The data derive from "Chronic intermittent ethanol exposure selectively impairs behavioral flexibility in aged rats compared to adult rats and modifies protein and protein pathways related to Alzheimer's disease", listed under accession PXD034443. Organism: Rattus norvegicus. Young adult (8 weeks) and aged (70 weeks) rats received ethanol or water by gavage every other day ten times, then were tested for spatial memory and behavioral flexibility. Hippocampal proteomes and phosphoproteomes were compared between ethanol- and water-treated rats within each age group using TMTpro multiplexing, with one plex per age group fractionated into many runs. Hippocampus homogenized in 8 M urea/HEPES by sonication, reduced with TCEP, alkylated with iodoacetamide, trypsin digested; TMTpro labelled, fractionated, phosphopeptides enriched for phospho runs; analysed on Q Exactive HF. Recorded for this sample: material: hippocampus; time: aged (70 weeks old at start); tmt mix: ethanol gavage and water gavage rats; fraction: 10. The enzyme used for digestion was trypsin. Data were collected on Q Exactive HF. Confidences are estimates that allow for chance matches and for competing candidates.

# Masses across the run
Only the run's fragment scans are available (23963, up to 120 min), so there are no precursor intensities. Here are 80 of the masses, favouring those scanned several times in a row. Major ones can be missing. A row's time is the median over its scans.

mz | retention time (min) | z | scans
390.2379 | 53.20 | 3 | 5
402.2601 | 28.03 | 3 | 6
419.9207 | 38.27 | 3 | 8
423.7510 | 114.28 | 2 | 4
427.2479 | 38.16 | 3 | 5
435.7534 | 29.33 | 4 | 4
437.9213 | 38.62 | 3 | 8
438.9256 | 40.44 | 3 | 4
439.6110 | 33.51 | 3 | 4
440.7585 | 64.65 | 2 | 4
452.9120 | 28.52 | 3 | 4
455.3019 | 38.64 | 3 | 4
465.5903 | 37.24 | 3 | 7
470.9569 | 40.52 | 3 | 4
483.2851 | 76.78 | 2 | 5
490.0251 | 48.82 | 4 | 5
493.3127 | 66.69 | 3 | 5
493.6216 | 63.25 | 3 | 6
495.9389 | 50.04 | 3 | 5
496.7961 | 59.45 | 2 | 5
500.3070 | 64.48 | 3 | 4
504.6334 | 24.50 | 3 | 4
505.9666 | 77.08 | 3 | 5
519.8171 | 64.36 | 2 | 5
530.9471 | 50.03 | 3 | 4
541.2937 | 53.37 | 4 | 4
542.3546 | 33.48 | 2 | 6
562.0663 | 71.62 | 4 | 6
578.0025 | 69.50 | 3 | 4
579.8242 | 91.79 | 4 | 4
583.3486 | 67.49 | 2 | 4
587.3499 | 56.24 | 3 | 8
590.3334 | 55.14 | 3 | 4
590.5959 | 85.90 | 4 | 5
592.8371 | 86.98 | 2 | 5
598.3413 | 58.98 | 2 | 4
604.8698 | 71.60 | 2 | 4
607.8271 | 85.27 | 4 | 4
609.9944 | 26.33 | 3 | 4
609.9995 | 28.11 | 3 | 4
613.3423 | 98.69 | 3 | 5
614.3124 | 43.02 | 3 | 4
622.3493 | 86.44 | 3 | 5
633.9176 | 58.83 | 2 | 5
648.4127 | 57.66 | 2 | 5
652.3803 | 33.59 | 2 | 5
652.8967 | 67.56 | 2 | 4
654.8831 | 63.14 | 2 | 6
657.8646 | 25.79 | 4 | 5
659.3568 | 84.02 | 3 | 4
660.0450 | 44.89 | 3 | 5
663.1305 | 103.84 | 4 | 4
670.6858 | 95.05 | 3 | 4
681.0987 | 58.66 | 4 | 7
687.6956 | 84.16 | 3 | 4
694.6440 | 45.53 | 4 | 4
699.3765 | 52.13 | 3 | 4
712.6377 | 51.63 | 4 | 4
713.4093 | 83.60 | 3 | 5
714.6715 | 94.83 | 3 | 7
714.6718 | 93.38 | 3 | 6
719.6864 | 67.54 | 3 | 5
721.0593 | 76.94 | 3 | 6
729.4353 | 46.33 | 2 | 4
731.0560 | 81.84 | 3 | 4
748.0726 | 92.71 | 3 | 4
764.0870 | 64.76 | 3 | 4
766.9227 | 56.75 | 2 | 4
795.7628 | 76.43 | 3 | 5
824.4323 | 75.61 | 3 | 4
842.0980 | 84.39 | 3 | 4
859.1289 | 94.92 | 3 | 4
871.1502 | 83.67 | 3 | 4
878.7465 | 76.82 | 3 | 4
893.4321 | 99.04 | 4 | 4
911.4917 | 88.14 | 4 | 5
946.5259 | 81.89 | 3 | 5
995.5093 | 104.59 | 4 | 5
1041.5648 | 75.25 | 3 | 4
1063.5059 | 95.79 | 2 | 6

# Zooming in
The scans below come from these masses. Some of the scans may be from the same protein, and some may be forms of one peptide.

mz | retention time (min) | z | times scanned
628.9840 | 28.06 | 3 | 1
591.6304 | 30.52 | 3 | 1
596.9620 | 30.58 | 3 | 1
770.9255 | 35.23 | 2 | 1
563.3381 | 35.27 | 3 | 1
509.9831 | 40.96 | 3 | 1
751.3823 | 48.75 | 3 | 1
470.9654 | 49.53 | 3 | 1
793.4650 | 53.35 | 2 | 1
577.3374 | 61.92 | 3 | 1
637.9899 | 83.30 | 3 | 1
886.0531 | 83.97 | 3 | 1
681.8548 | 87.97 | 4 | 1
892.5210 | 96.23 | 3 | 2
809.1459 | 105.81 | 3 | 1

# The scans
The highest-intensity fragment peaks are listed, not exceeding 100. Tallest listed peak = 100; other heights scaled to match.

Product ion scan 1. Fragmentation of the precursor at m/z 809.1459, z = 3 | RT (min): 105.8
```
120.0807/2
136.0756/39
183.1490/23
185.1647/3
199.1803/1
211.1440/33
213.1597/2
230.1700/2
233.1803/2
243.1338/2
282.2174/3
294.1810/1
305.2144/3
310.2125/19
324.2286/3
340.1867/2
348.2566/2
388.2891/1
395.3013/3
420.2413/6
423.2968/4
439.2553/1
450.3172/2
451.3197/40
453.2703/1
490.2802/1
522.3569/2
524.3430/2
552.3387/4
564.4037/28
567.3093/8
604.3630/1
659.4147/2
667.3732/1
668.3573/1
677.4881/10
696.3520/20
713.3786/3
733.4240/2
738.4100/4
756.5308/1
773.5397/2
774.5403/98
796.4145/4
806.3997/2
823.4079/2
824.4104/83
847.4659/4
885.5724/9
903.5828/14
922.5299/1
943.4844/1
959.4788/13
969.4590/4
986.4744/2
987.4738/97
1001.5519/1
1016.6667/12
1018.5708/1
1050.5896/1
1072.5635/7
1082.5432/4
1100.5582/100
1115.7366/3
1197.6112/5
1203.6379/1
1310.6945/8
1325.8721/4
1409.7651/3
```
Peptide: [TMTpro]-DFEQYLPLVIEPLIK[TMTpro]
ID confidence: 99%
Also possible: none close
Protein: Ran-binding protein 6 (Ranbp6, D4A634)
Fragment ions:
451.32  y1
564.40  y2
677.49  y3
774.54  y4
903.58  y5
1016.67  y6
1115.74  y7
1325.87  y9
420.24  b1
567.31  b2
696.35  b3
824.41  b4
987.47  b5
1100.56  b6
1197.61  b7
1310.69  b8
1409.77  b9
756.53  y4-H2O
885.57  y5-H2O
806.40  b4-H2O
969.46  b5-H2O
1082.54  b6-H2O
668.36  a3
796.41  a4
959.48  a5
1072.56  a6
183.15  internal-LP-CO
185.16  internal-LV-CO
211.14  internal-LP
213.16  internal-LV
243.13  internal-IE
310.21  internal-PLV
324.23  internal-LPL
340.19  internal-IEP
423.30  internal-LPLV
439.26  internal-VIEP
453.27  internal-IEPL
552.34  internal-PLVIE
120.08  immonium F
136.08  immonium Y
305.21  whole tag

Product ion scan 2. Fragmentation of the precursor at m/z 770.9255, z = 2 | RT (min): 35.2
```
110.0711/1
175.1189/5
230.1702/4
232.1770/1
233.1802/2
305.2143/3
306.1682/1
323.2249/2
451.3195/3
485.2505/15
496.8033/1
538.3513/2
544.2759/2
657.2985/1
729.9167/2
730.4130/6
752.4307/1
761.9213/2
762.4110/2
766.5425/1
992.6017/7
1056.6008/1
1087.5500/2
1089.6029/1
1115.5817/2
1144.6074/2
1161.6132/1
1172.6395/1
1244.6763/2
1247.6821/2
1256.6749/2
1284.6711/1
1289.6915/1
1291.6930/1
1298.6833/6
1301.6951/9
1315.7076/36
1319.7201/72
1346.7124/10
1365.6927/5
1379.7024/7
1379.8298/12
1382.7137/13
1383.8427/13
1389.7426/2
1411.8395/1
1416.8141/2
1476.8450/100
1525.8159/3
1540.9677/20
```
Peptide: [TMTpro]-M[Oxidation]K[TMTpro]GDYFR
ID confidence: 90%
Also possible: none close
Protein: 14-3-3 protein beta/alpha (Ywhab, P35213) (or a close relative)
Fragment ions:
175.12  y1
485.25  y3
657.30  y5
1089.60  y6
1056.60  b4
992.60  b4-CH4SO
761.92  precursor-H2O++
762.41  precursor-NH3++
305.21  whole tag

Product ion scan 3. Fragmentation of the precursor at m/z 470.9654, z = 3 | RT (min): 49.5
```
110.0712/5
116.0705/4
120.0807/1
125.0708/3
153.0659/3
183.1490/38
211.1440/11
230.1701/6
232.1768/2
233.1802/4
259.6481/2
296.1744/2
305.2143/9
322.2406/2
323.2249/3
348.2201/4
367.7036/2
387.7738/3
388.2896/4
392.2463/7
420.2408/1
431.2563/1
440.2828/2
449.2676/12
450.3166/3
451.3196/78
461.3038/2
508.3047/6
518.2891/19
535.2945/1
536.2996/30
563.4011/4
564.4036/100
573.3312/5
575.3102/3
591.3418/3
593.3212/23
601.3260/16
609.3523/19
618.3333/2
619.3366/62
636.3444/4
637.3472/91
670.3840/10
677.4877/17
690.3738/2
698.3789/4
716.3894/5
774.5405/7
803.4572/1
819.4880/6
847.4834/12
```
Peptide: [TMTpro]-SGSTPILK[TMTpro]
ID confidence: 99%
Also possible: none close
Protein: Protein Niban 2 (Niban2, B4F7E8)
Fragment ions:
451.32  y1
564.40  y2
677.49  y3
774.54  y4
387.77  y4++
392.25  b1
449.27  b2
536.30  b3
637.35  b4
847.48  b6
431.26  b2-H2O
518.29  b3-H2O
619.34  b4-H2O
716.39  b5-H2O
508.30  a3
609.35  a4
819.49  a6
183.15  internal-PI-CO
211.14  internal-PI
305.21  whole tag

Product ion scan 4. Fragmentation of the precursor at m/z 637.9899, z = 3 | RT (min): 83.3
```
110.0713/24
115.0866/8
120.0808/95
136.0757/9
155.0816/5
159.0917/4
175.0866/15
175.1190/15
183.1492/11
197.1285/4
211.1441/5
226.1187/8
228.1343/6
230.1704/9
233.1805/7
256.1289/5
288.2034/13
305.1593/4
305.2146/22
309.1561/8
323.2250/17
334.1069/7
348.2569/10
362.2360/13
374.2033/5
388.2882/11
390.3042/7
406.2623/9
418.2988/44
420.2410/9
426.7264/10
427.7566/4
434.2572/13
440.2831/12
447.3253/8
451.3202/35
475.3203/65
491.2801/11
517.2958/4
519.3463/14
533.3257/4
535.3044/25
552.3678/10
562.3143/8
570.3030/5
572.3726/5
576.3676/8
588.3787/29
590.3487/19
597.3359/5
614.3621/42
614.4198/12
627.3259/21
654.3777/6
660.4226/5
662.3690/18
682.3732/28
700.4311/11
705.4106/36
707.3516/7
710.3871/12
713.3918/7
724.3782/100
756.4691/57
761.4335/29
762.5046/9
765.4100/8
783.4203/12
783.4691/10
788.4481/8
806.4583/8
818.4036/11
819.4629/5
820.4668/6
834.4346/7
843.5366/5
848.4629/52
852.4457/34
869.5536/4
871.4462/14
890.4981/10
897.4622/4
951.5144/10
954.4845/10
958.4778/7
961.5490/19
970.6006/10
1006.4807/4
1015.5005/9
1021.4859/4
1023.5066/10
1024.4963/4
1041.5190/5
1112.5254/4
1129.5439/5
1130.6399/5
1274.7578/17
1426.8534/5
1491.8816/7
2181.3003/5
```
Peptide: [TMTpro]-ETFTNGSFPGTFFR
ID confidence: 99%
Also possible: none close
Protein: Sacsin (Sacs, D4A1D3)
Fragment ions:
175.12  y1
570.30  y4
627.33  y5
724.38  y6
871.45  y7
958.48  y8
1015.50  y9
1129.54  y10
434.26  b1
535.30  b2
682.37  b3
783.42  b4
897.46  b5
954.48  b6
1041.52  b7
305.16  y2-NH3
707.35  y6-NH3
1112.53  y10-NH3
517.30  b2-H2O
765.41  b4-H2O
1023.51  b7-H2O
1024.50  b7-NH3
406.26  a1
654.38  a3
256.13  internal-PGT
120.08  immonium F
305.21  whole tag
Apparently also in the isolation window: [TMTpro]-ITGEM[Oxidation]VLSFPAGITR (3+, m/z 638.02): b2 519.35, b3 576.37, y6 614.36, b4 705.41, y7 761.43, y8 848.46, b5 852.45, b6 951.51, y9 961.55

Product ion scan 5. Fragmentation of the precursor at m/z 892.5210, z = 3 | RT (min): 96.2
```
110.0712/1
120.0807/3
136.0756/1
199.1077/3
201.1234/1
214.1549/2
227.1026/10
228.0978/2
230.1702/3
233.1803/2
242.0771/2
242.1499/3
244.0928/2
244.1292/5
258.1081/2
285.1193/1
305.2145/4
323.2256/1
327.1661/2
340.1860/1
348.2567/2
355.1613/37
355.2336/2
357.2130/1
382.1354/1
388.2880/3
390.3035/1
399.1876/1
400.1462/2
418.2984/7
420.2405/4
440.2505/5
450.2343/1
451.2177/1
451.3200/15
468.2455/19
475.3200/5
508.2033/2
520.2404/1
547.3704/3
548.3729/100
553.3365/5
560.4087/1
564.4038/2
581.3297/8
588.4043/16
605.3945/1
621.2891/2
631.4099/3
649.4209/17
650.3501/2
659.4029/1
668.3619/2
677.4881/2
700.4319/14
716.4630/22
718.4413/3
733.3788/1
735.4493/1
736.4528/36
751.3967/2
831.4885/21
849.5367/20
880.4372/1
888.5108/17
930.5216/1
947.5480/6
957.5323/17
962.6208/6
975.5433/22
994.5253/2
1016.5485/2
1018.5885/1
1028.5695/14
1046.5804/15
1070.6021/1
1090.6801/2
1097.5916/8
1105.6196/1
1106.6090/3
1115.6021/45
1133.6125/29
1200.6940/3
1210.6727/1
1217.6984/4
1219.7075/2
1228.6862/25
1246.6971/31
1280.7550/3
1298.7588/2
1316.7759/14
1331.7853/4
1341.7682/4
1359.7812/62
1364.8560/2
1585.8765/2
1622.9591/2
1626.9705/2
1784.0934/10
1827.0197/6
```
Peptide: [TMTpro]-LGLQDGSASLLPEQLLSTPK[TMTpro]
ID confidence: 99%
Also possible: none close
Protein: RAB6-interacting golgin (Gorab, B1H222)
Fragment ions:
451.32  y1
548.37  y2
649.42  y3
736.45  y4
849.54  y5
962.62  y6
1090.68  y7
1316.78  y9
418.30  b1
475.32  b2
588.40  b3
716.46  b4
831.49  b5
888.51  b6
975.54  b7
1046.58  b8
1133.61  b9
1246.70  b10
1359.78  b11
1585.88  b13
1827.02  b15
631.41  y3-H2O
718.44  y4-H2O
1298.76  y9-H2O
957.53  b7-H2O
1028.57  b8-H2O
1115.60  b9-H2O
1228.69  b10-H2O
1341.77  b11-H2O
390.30  a1
560.41  a3
947.55  a7
1018.59  a8
1105.62  a9
1331.79  a11
199.11  internal-TP
201.12  internal-SL
214.15  internal-LQ-CO
227.10  internal-PE
242.15  internal-LQ
244.09  internal-QD
258.11  internal-EQ
340.19  internal-LPE
355.16  internal-PEQ
355.23  internal-QLL
468.25  internal-LPEQ
581.33  internal-PEQLL
668.36  internal-PEQLLS
305.21  whole tag

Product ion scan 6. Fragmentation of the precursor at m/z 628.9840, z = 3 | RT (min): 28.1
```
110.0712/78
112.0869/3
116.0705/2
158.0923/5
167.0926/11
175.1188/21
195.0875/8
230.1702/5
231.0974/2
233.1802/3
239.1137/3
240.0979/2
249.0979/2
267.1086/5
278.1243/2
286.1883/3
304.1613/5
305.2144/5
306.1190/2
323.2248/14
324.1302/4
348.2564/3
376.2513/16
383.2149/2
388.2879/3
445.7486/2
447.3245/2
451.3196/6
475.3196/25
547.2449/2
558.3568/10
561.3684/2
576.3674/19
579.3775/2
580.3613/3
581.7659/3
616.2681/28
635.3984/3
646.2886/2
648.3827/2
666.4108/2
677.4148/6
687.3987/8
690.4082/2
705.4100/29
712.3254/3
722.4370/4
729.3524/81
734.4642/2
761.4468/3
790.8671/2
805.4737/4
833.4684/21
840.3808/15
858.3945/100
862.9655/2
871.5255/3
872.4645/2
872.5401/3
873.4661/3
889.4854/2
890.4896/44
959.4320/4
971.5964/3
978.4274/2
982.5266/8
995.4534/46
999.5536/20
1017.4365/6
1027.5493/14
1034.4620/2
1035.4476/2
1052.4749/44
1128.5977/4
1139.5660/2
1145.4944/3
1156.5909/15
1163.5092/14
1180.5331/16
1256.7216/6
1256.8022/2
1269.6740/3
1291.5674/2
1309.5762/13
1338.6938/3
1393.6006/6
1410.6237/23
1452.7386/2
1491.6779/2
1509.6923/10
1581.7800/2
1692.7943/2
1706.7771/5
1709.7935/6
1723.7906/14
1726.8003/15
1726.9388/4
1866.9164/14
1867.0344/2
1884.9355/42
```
Peptide: [TMTpro]-AVTEQGHELS[Dehydrated]NEER
ID confidence: 90%
Also possible: none close
Protein: 14-3-3 protein beta/alpha (Ywhab, P35213)
Fragment ions:
175.12  y1
304.16  y2
547.24  y4
616.27  y5
729.35  y6
858.39  y7
995.45  y8
1052.47  y9
1180.53  y10
1309.58  y11
1410.62  y12
1509.69  y13
376.25  b1
475.32  b2
576.37  b3
705.41  b4
833.47  b5
890.49  b6
1027.55  b7
1156.59  b8
1269.67  b9
1338.69  b10
1452.74  b11
1581.78  b12
158.09  y1-NH3
712.33  y6-NH3
840.38  y7-H2O
978.43  y8-NH3
1034.46  y9-H2O
1035.45  y9-NH3
1163.51  y10-NH3
581.77  y10-H2O++
1291.57  y11-H2O
646.29  y11-H2O++
1393.60  y12-NH3
1491.68  y13-H2O
558.36  b3-H2O
687.40  b4-H2O
873.47  b6-NH3
1139.57  b8-NH3
348.26  a1
447.32  a2
677.41  a4
805.47  a5
999.55  a7
1128.60  a8
1884.94  precursor
167.09  internal-GH-CO
195.09  internal-GH
231.10  internal-TE
239.11  internal-HE-CO
249.10  internal-HE-H2O
267.11  internal-HE
306.12  internal-GHE-H2O
324.13  internal-GHE
110.07  immonium H
112.09  immonium R-NH3
305.21  whole tag

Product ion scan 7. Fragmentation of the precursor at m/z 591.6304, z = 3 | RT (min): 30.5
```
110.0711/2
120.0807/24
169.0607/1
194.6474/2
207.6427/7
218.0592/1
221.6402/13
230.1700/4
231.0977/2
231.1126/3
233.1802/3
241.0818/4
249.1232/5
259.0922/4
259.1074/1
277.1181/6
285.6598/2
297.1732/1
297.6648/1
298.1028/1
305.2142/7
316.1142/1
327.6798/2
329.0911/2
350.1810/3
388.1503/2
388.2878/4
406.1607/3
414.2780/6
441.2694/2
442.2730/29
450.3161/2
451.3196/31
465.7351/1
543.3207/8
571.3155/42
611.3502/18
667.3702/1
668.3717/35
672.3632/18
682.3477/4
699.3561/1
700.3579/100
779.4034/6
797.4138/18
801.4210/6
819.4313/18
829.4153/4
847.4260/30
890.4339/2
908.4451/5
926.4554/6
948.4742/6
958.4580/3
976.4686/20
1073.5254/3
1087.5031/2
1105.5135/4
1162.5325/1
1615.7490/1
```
Peptide: [TMTpro]-HEEFEEGC[Carbamidomethyl]K[TMTpro]
ID confidence: 99%
Also possible: none close
Protein: Glyoxalase domain-containing protein 4 (Glod4, Q5I0D1)
Fragment ions:
451.32  y1
611.35  y2
668.37  y3
797.41  y4
926.46  y5
1073.53  y6
442.27  b1
221.64  b1++
571.32  b2
700.36  b3
847.43  b4
976.47  b5
1105.51  b6
1162.53  b7
297.66  y2-NH3++
779.40  y4-H2O
908.45  y5-H2O
682.35  b3-H2O
829.42  b4-H2O
958.46  b5-H2O
1087.50  b6-H2O
414.28  a1
543.32  a2
672.36  a3
819.43  a4
948.47  a5
218.06  internal-GC[Carbamidomethyl]
231.10  internal-EE-CO
241.08  internal-EE-H2O
249.12  internal-EF-CO
259.09  internal-EE
259.11  internal-EF-H2O
277.12  internal-EF
298.10  internal-EEG-H2O
316.11  internal-EEG
388.15  internal-EEF-H2O
406.16  internal-EEF
110.07  immonium H
120.08  immonium F
305.21  whole tag

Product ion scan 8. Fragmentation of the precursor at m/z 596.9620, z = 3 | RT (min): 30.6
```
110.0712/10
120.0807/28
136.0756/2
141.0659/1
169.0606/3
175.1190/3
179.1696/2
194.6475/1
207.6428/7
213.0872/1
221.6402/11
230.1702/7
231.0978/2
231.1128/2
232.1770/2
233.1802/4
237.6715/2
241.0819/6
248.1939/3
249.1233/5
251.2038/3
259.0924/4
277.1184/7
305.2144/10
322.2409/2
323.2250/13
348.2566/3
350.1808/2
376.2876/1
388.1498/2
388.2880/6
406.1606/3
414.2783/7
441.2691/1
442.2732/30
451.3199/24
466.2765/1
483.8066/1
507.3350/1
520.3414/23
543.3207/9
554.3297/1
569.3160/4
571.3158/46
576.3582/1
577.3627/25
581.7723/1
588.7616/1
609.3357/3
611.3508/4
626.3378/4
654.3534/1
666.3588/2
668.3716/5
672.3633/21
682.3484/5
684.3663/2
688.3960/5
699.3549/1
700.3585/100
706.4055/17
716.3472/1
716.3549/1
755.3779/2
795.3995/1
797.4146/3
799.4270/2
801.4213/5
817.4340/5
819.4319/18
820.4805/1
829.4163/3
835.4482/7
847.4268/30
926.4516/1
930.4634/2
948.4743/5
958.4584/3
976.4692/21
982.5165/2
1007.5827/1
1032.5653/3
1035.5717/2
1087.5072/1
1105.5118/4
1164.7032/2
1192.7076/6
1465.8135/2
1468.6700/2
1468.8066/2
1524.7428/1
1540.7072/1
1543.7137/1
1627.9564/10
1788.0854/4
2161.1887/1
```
Peptide: no confident match

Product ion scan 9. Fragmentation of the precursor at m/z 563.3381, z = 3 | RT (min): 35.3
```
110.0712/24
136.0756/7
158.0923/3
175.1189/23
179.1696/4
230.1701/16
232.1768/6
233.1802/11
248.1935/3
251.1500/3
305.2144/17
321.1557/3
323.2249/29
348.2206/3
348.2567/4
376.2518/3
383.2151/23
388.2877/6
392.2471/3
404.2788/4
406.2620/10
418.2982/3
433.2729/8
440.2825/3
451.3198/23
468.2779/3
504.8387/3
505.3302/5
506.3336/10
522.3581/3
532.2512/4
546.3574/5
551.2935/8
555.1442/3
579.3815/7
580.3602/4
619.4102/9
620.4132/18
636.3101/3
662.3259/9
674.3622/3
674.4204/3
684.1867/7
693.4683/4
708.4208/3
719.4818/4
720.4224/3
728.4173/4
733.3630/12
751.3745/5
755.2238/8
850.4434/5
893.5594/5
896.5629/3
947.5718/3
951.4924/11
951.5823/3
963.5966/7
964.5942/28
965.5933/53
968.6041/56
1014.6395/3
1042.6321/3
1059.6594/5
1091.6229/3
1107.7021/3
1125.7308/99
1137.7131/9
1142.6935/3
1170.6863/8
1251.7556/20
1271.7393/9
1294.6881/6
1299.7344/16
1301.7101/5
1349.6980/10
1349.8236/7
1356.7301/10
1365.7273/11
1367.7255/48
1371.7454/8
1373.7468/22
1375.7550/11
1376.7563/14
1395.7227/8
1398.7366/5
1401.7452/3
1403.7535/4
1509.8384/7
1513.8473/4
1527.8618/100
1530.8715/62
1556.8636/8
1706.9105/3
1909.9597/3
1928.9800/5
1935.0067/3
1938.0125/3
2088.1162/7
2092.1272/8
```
Peptide: [TMTpro]-K[TMTpro]TVAENVYR
ID confidence: 90%
Also possible: none close
Protein: Sacsin (Sacs, D4A1D3)
Fragment ions:
175.12  y1
551.29  y4
751.37  y6
850.44  y7
951.49  y8
504.84  b4++
1137.71  b5
1251.76  b6
158.09  y1-NH3
321.16  y2-NH3
662.33  y5-H2O
733.36  y6-H2O
136.08  immonium Y
305.21  whole tag

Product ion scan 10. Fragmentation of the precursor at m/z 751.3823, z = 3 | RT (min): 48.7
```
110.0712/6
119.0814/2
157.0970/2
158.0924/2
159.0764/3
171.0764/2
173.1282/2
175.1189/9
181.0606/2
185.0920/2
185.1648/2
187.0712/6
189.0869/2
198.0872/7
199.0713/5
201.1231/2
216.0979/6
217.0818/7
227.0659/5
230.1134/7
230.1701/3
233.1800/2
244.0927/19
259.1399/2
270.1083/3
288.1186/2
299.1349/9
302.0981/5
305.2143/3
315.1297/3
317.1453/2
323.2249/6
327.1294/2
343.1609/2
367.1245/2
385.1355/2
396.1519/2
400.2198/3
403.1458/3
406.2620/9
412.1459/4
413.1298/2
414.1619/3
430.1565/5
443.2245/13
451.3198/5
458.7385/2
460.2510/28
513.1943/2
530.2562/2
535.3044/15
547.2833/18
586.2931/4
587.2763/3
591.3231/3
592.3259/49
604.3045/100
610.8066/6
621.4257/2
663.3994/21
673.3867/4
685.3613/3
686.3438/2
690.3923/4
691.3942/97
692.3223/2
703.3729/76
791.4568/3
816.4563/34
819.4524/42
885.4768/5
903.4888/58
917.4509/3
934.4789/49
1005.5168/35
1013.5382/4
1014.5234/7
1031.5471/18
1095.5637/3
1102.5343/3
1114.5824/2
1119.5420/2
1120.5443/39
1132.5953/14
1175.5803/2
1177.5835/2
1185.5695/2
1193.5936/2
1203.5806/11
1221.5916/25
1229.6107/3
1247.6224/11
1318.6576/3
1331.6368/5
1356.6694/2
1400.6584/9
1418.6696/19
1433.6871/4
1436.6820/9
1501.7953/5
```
Peptide: [TMTpro]-TEGVQDADTQSLVGSPSTR
ID confidence: 99%
Also possible: none close
Protein: Rho guanine nucleotide exchange factor 12 (Arhgef12, Q5BMA6)
Fragment ions:
175.12  y1
460.25  y4
547.28  y5
604.30  y6
703.37  y7
816.46  y8
903.49  y9
1031.55  y10
1132.60  y11
1247.62  y12
1318.66  y13
1433.69  y14
406.26  b1
535.30  b2
592.33  b3
691.39  b4
819.45  b5
934.48  b6
1005.52  b7
1120.54  b8
1221.59  b9
1436.68  b11
158.09  y1-NH3
259.14  y2-NH3
443.22  y4-NH3
530.26  y5-NH3
586.29  y6-H2O
587.28  y6-NH3
685.36  y7-H2O
686.34  y7-NH3
400.22  y8-NH3++
885.48  y9-H2O
1013.54  y10-H2O
1014.52  y10-NH3
1114.58  y11-H2O
1229.61  y12-H2O
673.39  b4-H2O
917.45  b6-NH3
1102.53  b8-H2O
1203.58  b9-H2O
1331.64  b10-H2O
1418.67  b11-H2O
663.40  a4
791.46  a5
1193.59  a9
157.10  internal-GV
159.08  internal-EG-CO
171.08  internal-ST-H2O
173.13  internal-SL-CO
185.09  internal-SP
187.07  internal-EG
189.09  internal-ST
198.09  internal-QS-H2O
199.07  internal-DT-H2O
201.12  internal-SL
216.10  internal-QS
217.08  internal-DT
230.11  internal-TQ
244.09  internal-QD
270.11  internal-ADT-H2O
288.12  internal-ADT
299.13  internal-TQS-H2O
302.10  internal-DAD
315.13  internal-QDA
317.15  internal-TQS
343.16  internal-VQD
403.15  internal-DADT
430.16  internal-QDAD
305.21  whole tag

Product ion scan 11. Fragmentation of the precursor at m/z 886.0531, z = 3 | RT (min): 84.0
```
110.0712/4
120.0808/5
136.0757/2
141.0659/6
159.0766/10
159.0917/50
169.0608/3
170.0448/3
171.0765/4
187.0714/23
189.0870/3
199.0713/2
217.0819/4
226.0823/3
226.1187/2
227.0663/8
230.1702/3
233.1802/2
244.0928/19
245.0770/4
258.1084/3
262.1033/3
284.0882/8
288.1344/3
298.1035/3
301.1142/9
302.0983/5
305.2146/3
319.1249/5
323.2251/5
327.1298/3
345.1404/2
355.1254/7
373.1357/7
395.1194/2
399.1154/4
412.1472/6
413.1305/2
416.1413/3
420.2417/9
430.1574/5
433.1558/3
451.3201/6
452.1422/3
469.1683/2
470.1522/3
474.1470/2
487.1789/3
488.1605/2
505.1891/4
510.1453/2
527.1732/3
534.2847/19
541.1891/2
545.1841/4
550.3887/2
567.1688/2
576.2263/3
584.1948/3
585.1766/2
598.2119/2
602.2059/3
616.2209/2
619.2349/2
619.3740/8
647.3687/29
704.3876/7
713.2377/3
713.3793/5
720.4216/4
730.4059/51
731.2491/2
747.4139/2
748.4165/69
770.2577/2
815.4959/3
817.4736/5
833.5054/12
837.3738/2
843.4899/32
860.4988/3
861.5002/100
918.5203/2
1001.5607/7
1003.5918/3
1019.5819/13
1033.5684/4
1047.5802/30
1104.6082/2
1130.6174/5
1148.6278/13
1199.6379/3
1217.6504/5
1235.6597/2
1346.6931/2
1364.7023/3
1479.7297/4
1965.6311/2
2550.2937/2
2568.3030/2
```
Peptide: [TMTpro]-DNLTLWTSEN[Deamidated]QGDEGDAGEGEN
ID confidence: 98%
Also possible: none close
Protein: 14-3-3 protein beta/alpha (Ywhab, P35213)
Fragment ions:
262.10  y2
319.12  y3
505.19  y5
576.23  y6
420.24  b1
534.28  b2
647.37  b3
748.42  b4
861.50  b5
1047.58  b6
1148.63  b7
1235.66  b8
1364.70  b9
1479.73  b10
244.09  y2-H2O
245.08  y2-NH3
301.11  y3-H2O
302.10  y3-NH3
430.16  y4-H2O
487.18  y5-H2O
488.16  y5-NH3
731.25  y8-NH3
730.41  b4-H2O
843.49  b5-H2O
1130.62  b7-H2O
1217.65  b8-H2O
1346.69  b9-H2O
619.37  a3
720.42  a4
833.51  a5
1019.58  a6
159.08  internal-EG-CO
169.06  internal-EG-H2O
171.08  internal-TS-H2O
187.07  internal-EG
189.09  internal-TS
199.07  internal-SE-H2O
217.08  internal-SE
258.11  internal-AGE
288.13  internal-WT
355.13  internal-EN[Deamidated]Q-H2O
373.14  internal-EN[Deamidated]Q
416.14  internal-N[Deamidated]QGD
433.16  internal-TSEN[Deamidated]
159.09  immonium W
305.21  whole tag

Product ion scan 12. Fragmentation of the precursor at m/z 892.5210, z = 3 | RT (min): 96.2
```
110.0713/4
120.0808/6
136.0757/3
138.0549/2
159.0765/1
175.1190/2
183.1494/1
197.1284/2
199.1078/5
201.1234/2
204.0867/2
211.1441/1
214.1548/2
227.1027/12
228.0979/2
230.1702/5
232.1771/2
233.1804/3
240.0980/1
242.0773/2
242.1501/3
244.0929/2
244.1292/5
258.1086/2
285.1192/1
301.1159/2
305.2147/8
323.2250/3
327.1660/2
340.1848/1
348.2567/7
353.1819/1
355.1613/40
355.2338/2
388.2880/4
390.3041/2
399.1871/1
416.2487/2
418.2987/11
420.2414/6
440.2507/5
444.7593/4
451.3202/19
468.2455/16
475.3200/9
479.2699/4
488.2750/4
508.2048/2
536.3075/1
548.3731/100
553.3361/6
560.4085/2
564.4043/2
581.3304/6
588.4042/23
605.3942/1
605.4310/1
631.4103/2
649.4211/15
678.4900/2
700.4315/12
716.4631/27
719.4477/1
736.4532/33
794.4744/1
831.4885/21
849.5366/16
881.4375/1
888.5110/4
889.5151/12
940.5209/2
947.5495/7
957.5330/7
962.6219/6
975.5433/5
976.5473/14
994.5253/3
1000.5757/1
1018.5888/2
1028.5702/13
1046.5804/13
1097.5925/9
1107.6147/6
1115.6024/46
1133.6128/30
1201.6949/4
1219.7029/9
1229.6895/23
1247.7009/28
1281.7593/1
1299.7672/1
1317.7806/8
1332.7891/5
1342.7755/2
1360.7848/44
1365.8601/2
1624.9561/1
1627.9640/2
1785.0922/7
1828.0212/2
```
Same precursor as scan 5 and at about the same time. The peaks in common include scan 5's b8, b9, y1, y2, y3, y4, y5 and y6.
Peptide: [TMTpro]-LGLQDGSASLLPEQLLSTPK[TMTpro]
ID confidence: 99%
Also possible: none close
Protein: RAB6-interacting golgin (Gorab, B1H222)
Fragment ions:
451.32  y1
548.37  y2
649.42  y3
736.45  y4
849.54  y5
962.62  y6
418.30  b1
475.32  b2
588.40  b3
716.46  b4
831.49  b5
888.51  b6
975.54  b7
1046.58  b8
1133.61  b9
631.41  y3-H2O
957.53  b7-H2O
1028.57  b8-H2O
1115.60  b9-H2O
390.30  a1
560.41  a3
947.55  a7
1018.59  a8
159.08  internal-SA
183.15  internal-LP-CO
199.11  internal-TP
201.12  internal-SL
211.14  internal-LP
214.15  internal-LQ-CO
227.10  internal-PE
240.10  internal-EQ-H2O
242.15  internal-LQ
244.09  internal-QD
258.11  internal-EQ
301.12  internal-QDG
340.18  internal-LPE
355.16  internal-PEQ
355.23  internal-QLL
468.25  internal-LPEQ
581.33  internal-PEQLL
305.21  whole tag

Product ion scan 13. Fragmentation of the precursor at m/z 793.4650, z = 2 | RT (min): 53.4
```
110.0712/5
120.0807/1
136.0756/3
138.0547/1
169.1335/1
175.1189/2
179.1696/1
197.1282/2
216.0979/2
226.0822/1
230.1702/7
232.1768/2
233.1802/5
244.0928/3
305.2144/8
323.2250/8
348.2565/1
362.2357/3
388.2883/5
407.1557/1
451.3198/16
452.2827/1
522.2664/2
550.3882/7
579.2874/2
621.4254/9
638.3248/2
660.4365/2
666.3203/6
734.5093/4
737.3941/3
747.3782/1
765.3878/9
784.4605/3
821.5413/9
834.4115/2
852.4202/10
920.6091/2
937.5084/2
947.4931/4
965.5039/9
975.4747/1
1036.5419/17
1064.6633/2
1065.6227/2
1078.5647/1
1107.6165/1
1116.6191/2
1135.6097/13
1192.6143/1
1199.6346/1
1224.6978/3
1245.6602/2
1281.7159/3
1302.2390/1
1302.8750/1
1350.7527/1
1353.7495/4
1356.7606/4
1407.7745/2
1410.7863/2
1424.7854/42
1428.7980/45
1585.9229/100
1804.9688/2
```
Peptide: [TMTpro]-GC[Carbamidomethyl]GSVSLAVK[TMTpro]
ID confidence: 99%
Also possible: none close
Protein: Sacsin (Sacs, D4A1D3)
Fragment ions:
451.32  y1
550.39  y2
621.43  y3
734.51  y4
821.54  y5
920.61  y6
1064.66  y8
1224.70  y9
362.24  b1
522.27  b2
579.29  b3
666.32  b4
765.39  b5
852.42  b6
965.50  b7
1036.54  b8
1135.61  b9
747.38  b5-H2O
834.41  b6-H2O
947.49  b7-H2O
638.32  a4
737.39  a5
937.51  a7
1107.62  a9
784.46  precursor-H2O++
1585.92  precursor
305.21  whole tag

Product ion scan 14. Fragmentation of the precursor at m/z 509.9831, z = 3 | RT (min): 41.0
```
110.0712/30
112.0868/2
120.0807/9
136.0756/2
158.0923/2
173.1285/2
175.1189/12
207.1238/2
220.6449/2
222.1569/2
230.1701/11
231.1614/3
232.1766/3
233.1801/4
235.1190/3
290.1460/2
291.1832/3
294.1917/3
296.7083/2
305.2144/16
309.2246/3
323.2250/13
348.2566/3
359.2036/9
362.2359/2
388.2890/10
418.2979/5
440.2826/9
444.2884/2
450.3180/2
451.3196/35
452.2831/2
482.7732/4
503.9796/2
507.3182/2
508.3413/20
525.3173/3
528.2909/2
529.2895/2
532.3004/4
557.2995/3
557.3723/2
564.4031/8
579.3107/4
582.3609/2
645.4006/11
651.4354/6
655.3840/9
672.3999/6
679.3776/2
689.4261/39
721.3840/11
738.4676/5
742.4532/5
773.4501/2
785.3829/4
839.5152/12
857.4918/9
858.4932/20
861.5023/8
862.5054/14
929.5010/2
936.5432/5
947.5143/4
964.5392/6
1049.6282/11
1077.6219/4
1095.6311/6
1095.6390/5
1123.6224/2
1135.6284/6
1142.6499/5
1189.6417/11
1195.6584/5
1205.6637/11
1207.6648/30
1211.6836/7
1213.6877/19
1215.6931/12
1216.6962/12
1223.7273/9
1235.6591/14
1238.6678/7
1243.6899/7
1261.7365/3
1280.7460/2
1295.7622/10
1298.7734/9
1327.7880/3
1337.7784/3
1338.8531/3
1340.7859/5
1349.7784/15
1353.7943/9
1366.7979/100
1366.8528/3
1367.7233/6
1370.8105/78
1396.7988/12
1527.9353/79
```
Peptide: [TMTpro]-RLDTSSLK[TMTpro]
ID confidence: 99%
Also possible: none close
Protein: Rho guanine nucleotide exchange factor 12 (Arhgef12, Q5BMA6)
Fragment ions:
451.32  y1
564.40  y2
651.44  y3
738.47  y4
839.52  y5
231.16  b1++
689.43  b3
964.54  b6
482.77  b6++
1077.62  b7
557.37  b2-NH3
672.40  b3-NH3
773.45  b4-NH3
947.51  b6-NH3
936.54  a6
1049.63  a7
503.98  precursor-H2O+++
1527.94  precursor
112.09  immonium R-NH3
305.21  whole tag

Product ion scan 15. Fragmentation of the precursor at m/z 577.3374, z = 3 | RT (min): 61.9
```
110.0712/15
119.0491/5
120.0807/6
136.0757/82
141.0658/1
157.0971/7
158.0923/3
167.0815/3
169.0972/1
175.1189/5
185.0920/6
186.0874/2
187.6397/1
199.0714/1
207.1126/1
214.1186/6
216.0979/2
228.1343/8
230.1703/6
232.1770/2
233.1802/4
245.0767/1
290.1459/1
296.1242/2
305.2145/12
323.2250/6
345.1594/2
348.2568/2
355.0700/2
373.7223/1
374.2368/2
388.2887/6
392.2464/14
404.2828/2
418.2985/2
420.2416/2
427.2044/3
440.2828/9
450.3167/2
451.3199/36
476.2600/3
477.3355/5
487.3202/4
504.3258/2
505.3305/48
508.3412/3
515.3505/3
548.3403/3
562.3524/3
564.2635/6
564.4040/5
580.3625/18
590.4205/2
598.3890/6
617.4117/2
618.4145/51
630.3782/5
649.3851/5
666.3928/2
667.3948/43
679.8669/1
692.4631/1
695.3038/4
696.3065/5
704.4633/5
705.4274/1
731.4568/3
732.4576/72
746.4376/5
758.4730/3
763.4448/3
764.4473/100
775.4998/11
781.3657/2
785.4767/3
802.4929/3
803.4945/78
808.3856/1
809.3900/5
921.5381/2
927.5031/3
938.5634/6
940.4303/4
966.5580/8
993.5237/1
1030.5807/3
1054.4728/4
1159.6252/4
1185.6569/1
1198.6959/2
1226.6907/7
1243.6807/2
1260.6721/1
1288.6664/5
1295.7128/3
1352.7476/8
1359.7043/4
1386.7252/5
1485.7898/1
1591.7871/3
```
Peptide: [TMTpro]-SILNAYPSEK[TMTpro]
ID confidence: 99%
Also possible: none close
Protein: Sacsin (Sacs, D4A1D3)
Fragment ions:
451.32  y1
580.36  y2
667.39  y3
764.45  y4
927.50  y5
392.25  b1
505.33  b2
618.41  b3
732.46  b4
803.49  b5
966.56  b6
562.35  y2-H2O
649.39  y3-H2O
746.44  y4-H2O
373.72  y4-H2O++
487.32  b2-H2O
785.48  b5-H2O
477.34  a2
590.42  a3
704.46  a4
775.50  a5
938.56  a6
157.10  internal-PS-CO
158.09  internal-NA-CO
167.08  internal-PS-H2O
185.09  internal-PS
186.09  internal-NA
228.13  internal-LN
136.08  immonium Y
305.21  whole tag

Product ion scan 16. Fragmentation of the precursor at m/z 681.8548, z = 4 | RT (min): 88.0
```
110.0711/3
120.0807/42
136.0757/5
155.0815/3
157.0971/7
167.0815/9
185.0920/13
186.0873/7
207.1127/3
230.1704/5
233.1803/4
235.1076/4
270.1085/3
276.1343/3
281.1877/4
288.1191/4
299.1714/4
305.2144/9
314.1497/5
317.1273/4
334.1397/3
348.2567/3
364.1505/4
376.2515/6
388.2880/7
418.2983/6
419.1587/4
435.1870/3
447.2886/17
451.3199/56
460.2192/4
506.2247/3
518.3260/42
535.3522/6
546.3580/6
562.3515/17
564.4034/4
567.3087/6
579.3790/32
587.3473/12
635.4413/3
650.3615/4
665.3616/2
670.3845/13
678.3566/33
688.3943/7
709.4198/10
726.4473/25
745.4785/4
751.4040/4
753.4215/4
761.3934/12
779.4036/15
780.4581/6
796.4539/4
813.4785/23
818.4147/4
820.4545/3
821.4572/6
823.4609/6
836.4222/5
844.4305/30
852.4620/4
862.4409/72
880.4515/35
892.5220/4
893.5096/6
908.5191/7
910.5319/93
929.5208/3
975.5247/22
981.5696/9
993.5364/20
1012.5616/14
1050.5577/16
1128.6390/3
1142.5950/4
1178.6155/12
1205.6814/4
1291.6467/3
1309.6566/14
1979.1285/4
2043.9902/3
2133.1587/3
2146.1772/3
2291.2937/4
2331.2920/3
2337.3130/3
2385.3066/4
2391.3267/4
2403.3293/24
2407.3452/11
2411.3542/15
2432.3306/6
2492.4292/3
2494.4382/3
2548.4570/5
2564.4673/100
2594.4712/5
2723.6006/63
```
Peptide: [TMTpro]-AAAC[Carbamidomethyl]TTLGQMATDFAPSFQK[TMTpro]
ID confidence: 99%
Also possible: none close
Protein: Ran-binding protein 6 (Ranbp6, D4A634)
Fragment ions:
451.32  y1
579.38  y2
726.45  y3
813.48  y4
910.53  y5
981.57  y6
1128.64  y7
376.25  b1
447.29  b2
518.33  b3
678.36  b4
779.40  b5
880.45  b6
993.54  b7
1050.56  b8
1178.62  b9
1309.66  b10
562.35  y2-NH3
709.42  y3-NH3
796.45  y4-NH3
892.52  y5-H2O
893.51  y5-NH3
761.39  b5-H2O
862.44  b6-H2O
975.52  b7-H2O
1291.65  b10-H2O
348.26  a1
650.36  a4
751.40  a5
852.46  a6
157.10  internal-PS-CO
167.08  internal-PS-H2O
185.09  internal-PS
186.09  internal-GQ
207.11  internal-SF-CO
235.11  internal-SF
270.11  internal-ATD-H2O
276.13  internal-FQ
288.12  internal-ATD
299.17  internal-LGQ
317.13  internal-GQM
334.14  internal-DFA
364.15  internal-TDF
419.16  internal-MATD
435.19  internal-ATDF
460.22  internal-PSFQ
120.08  immonium F
305.21  whole tag

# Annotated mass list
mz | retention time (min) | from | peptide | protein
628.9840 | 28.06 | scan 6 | [TMTpro]-AVTEQGHELS[Dehydrated]NEER | Ywhab
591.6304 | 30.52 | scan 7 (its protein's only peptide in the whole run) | [TMTpro]-HEEFEEGC[Carbamidomethyl]K[TMTpro] | Glod4 (rests on one peptide)
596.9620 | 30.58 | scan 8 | unassigned | -
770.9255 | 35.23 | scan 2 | [TMTpro]-M[Oxidation]K[TMTpro]GDYFR | Ywhab (or a close relative)
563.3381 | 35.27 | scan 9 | [TMTpro]-K[TMTpro]TVAENVYR | Sacs
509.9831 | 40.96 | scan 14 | [TMTpro]-RLDTSSLK[TMTpro] | Arhgef12
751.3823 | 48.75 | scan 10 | [TMTpro]-TEGVQDADTQSLVGSPSTR | Arhgef12
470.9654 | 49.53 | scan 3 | [TMTpro]-SGSTPILK[TMTpro] | Niban2
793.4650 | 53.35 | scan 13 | [TMTpro]-GC[Carbamidomethyl]GSVSLAVK[TMTpro] | Sacs
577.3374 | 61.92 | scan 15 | [TMTpro]-SILNAYPSEK[TMTpro] | Sacs
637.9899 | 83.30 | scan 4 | [TMTpro]-ETFTNGSFPGTFFR | Sacs
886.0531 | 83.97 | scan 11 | [TMTpro]-DNLTLWTSEN[Deamidated]QGDEGDAGEGEN | Ywhab
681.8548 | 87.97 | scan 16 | [TMTpro]-AAAC[Carbamidomethyl]TTLGQMATDFAPSFQK[TMTpro] | Ranbp6
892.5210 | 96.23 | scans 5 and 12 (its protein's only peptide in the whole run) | [TMTpro]-LGLQDGSASLLPEQLLSTPK[TMTpro] | Gorab (rests on one peptide)
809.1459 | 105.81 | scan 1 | [TMTpro]-DFEQYLPLVIEPLIK[TMTpro] | Ranbp6

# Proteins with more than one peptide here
- Scans 1 and 16: 2 peptides of Ran-binding protein 6 (Ranbp6, D4A634). These scans cover residues 425-444 and 626-640 of its 1105 residues.
- Scans 2, 6 and 11: 3 peptides of 14-3-3 protein beta/alpha (Ywhab, P35213). These scans cover residues 30-43, 123-129 and 225-246 of its 246 residues. 1 of the peptides could also come from a close relative.
- Scans 4, 9, 13 and 15: 4 peptides of Sacsin (Sacs, D4A1D3). These scans cover residues 258-271, 2280-2289, 2544-2553 and 3059-3067 of its 4590 residues.
- Scans 10 and 14: 2 peptides of Rho guanine nucleotide exchange factor 12 (Arhgef12, Q5BMA6). These scans cover residues 327-345 and 993-1000 of its 1546 residues.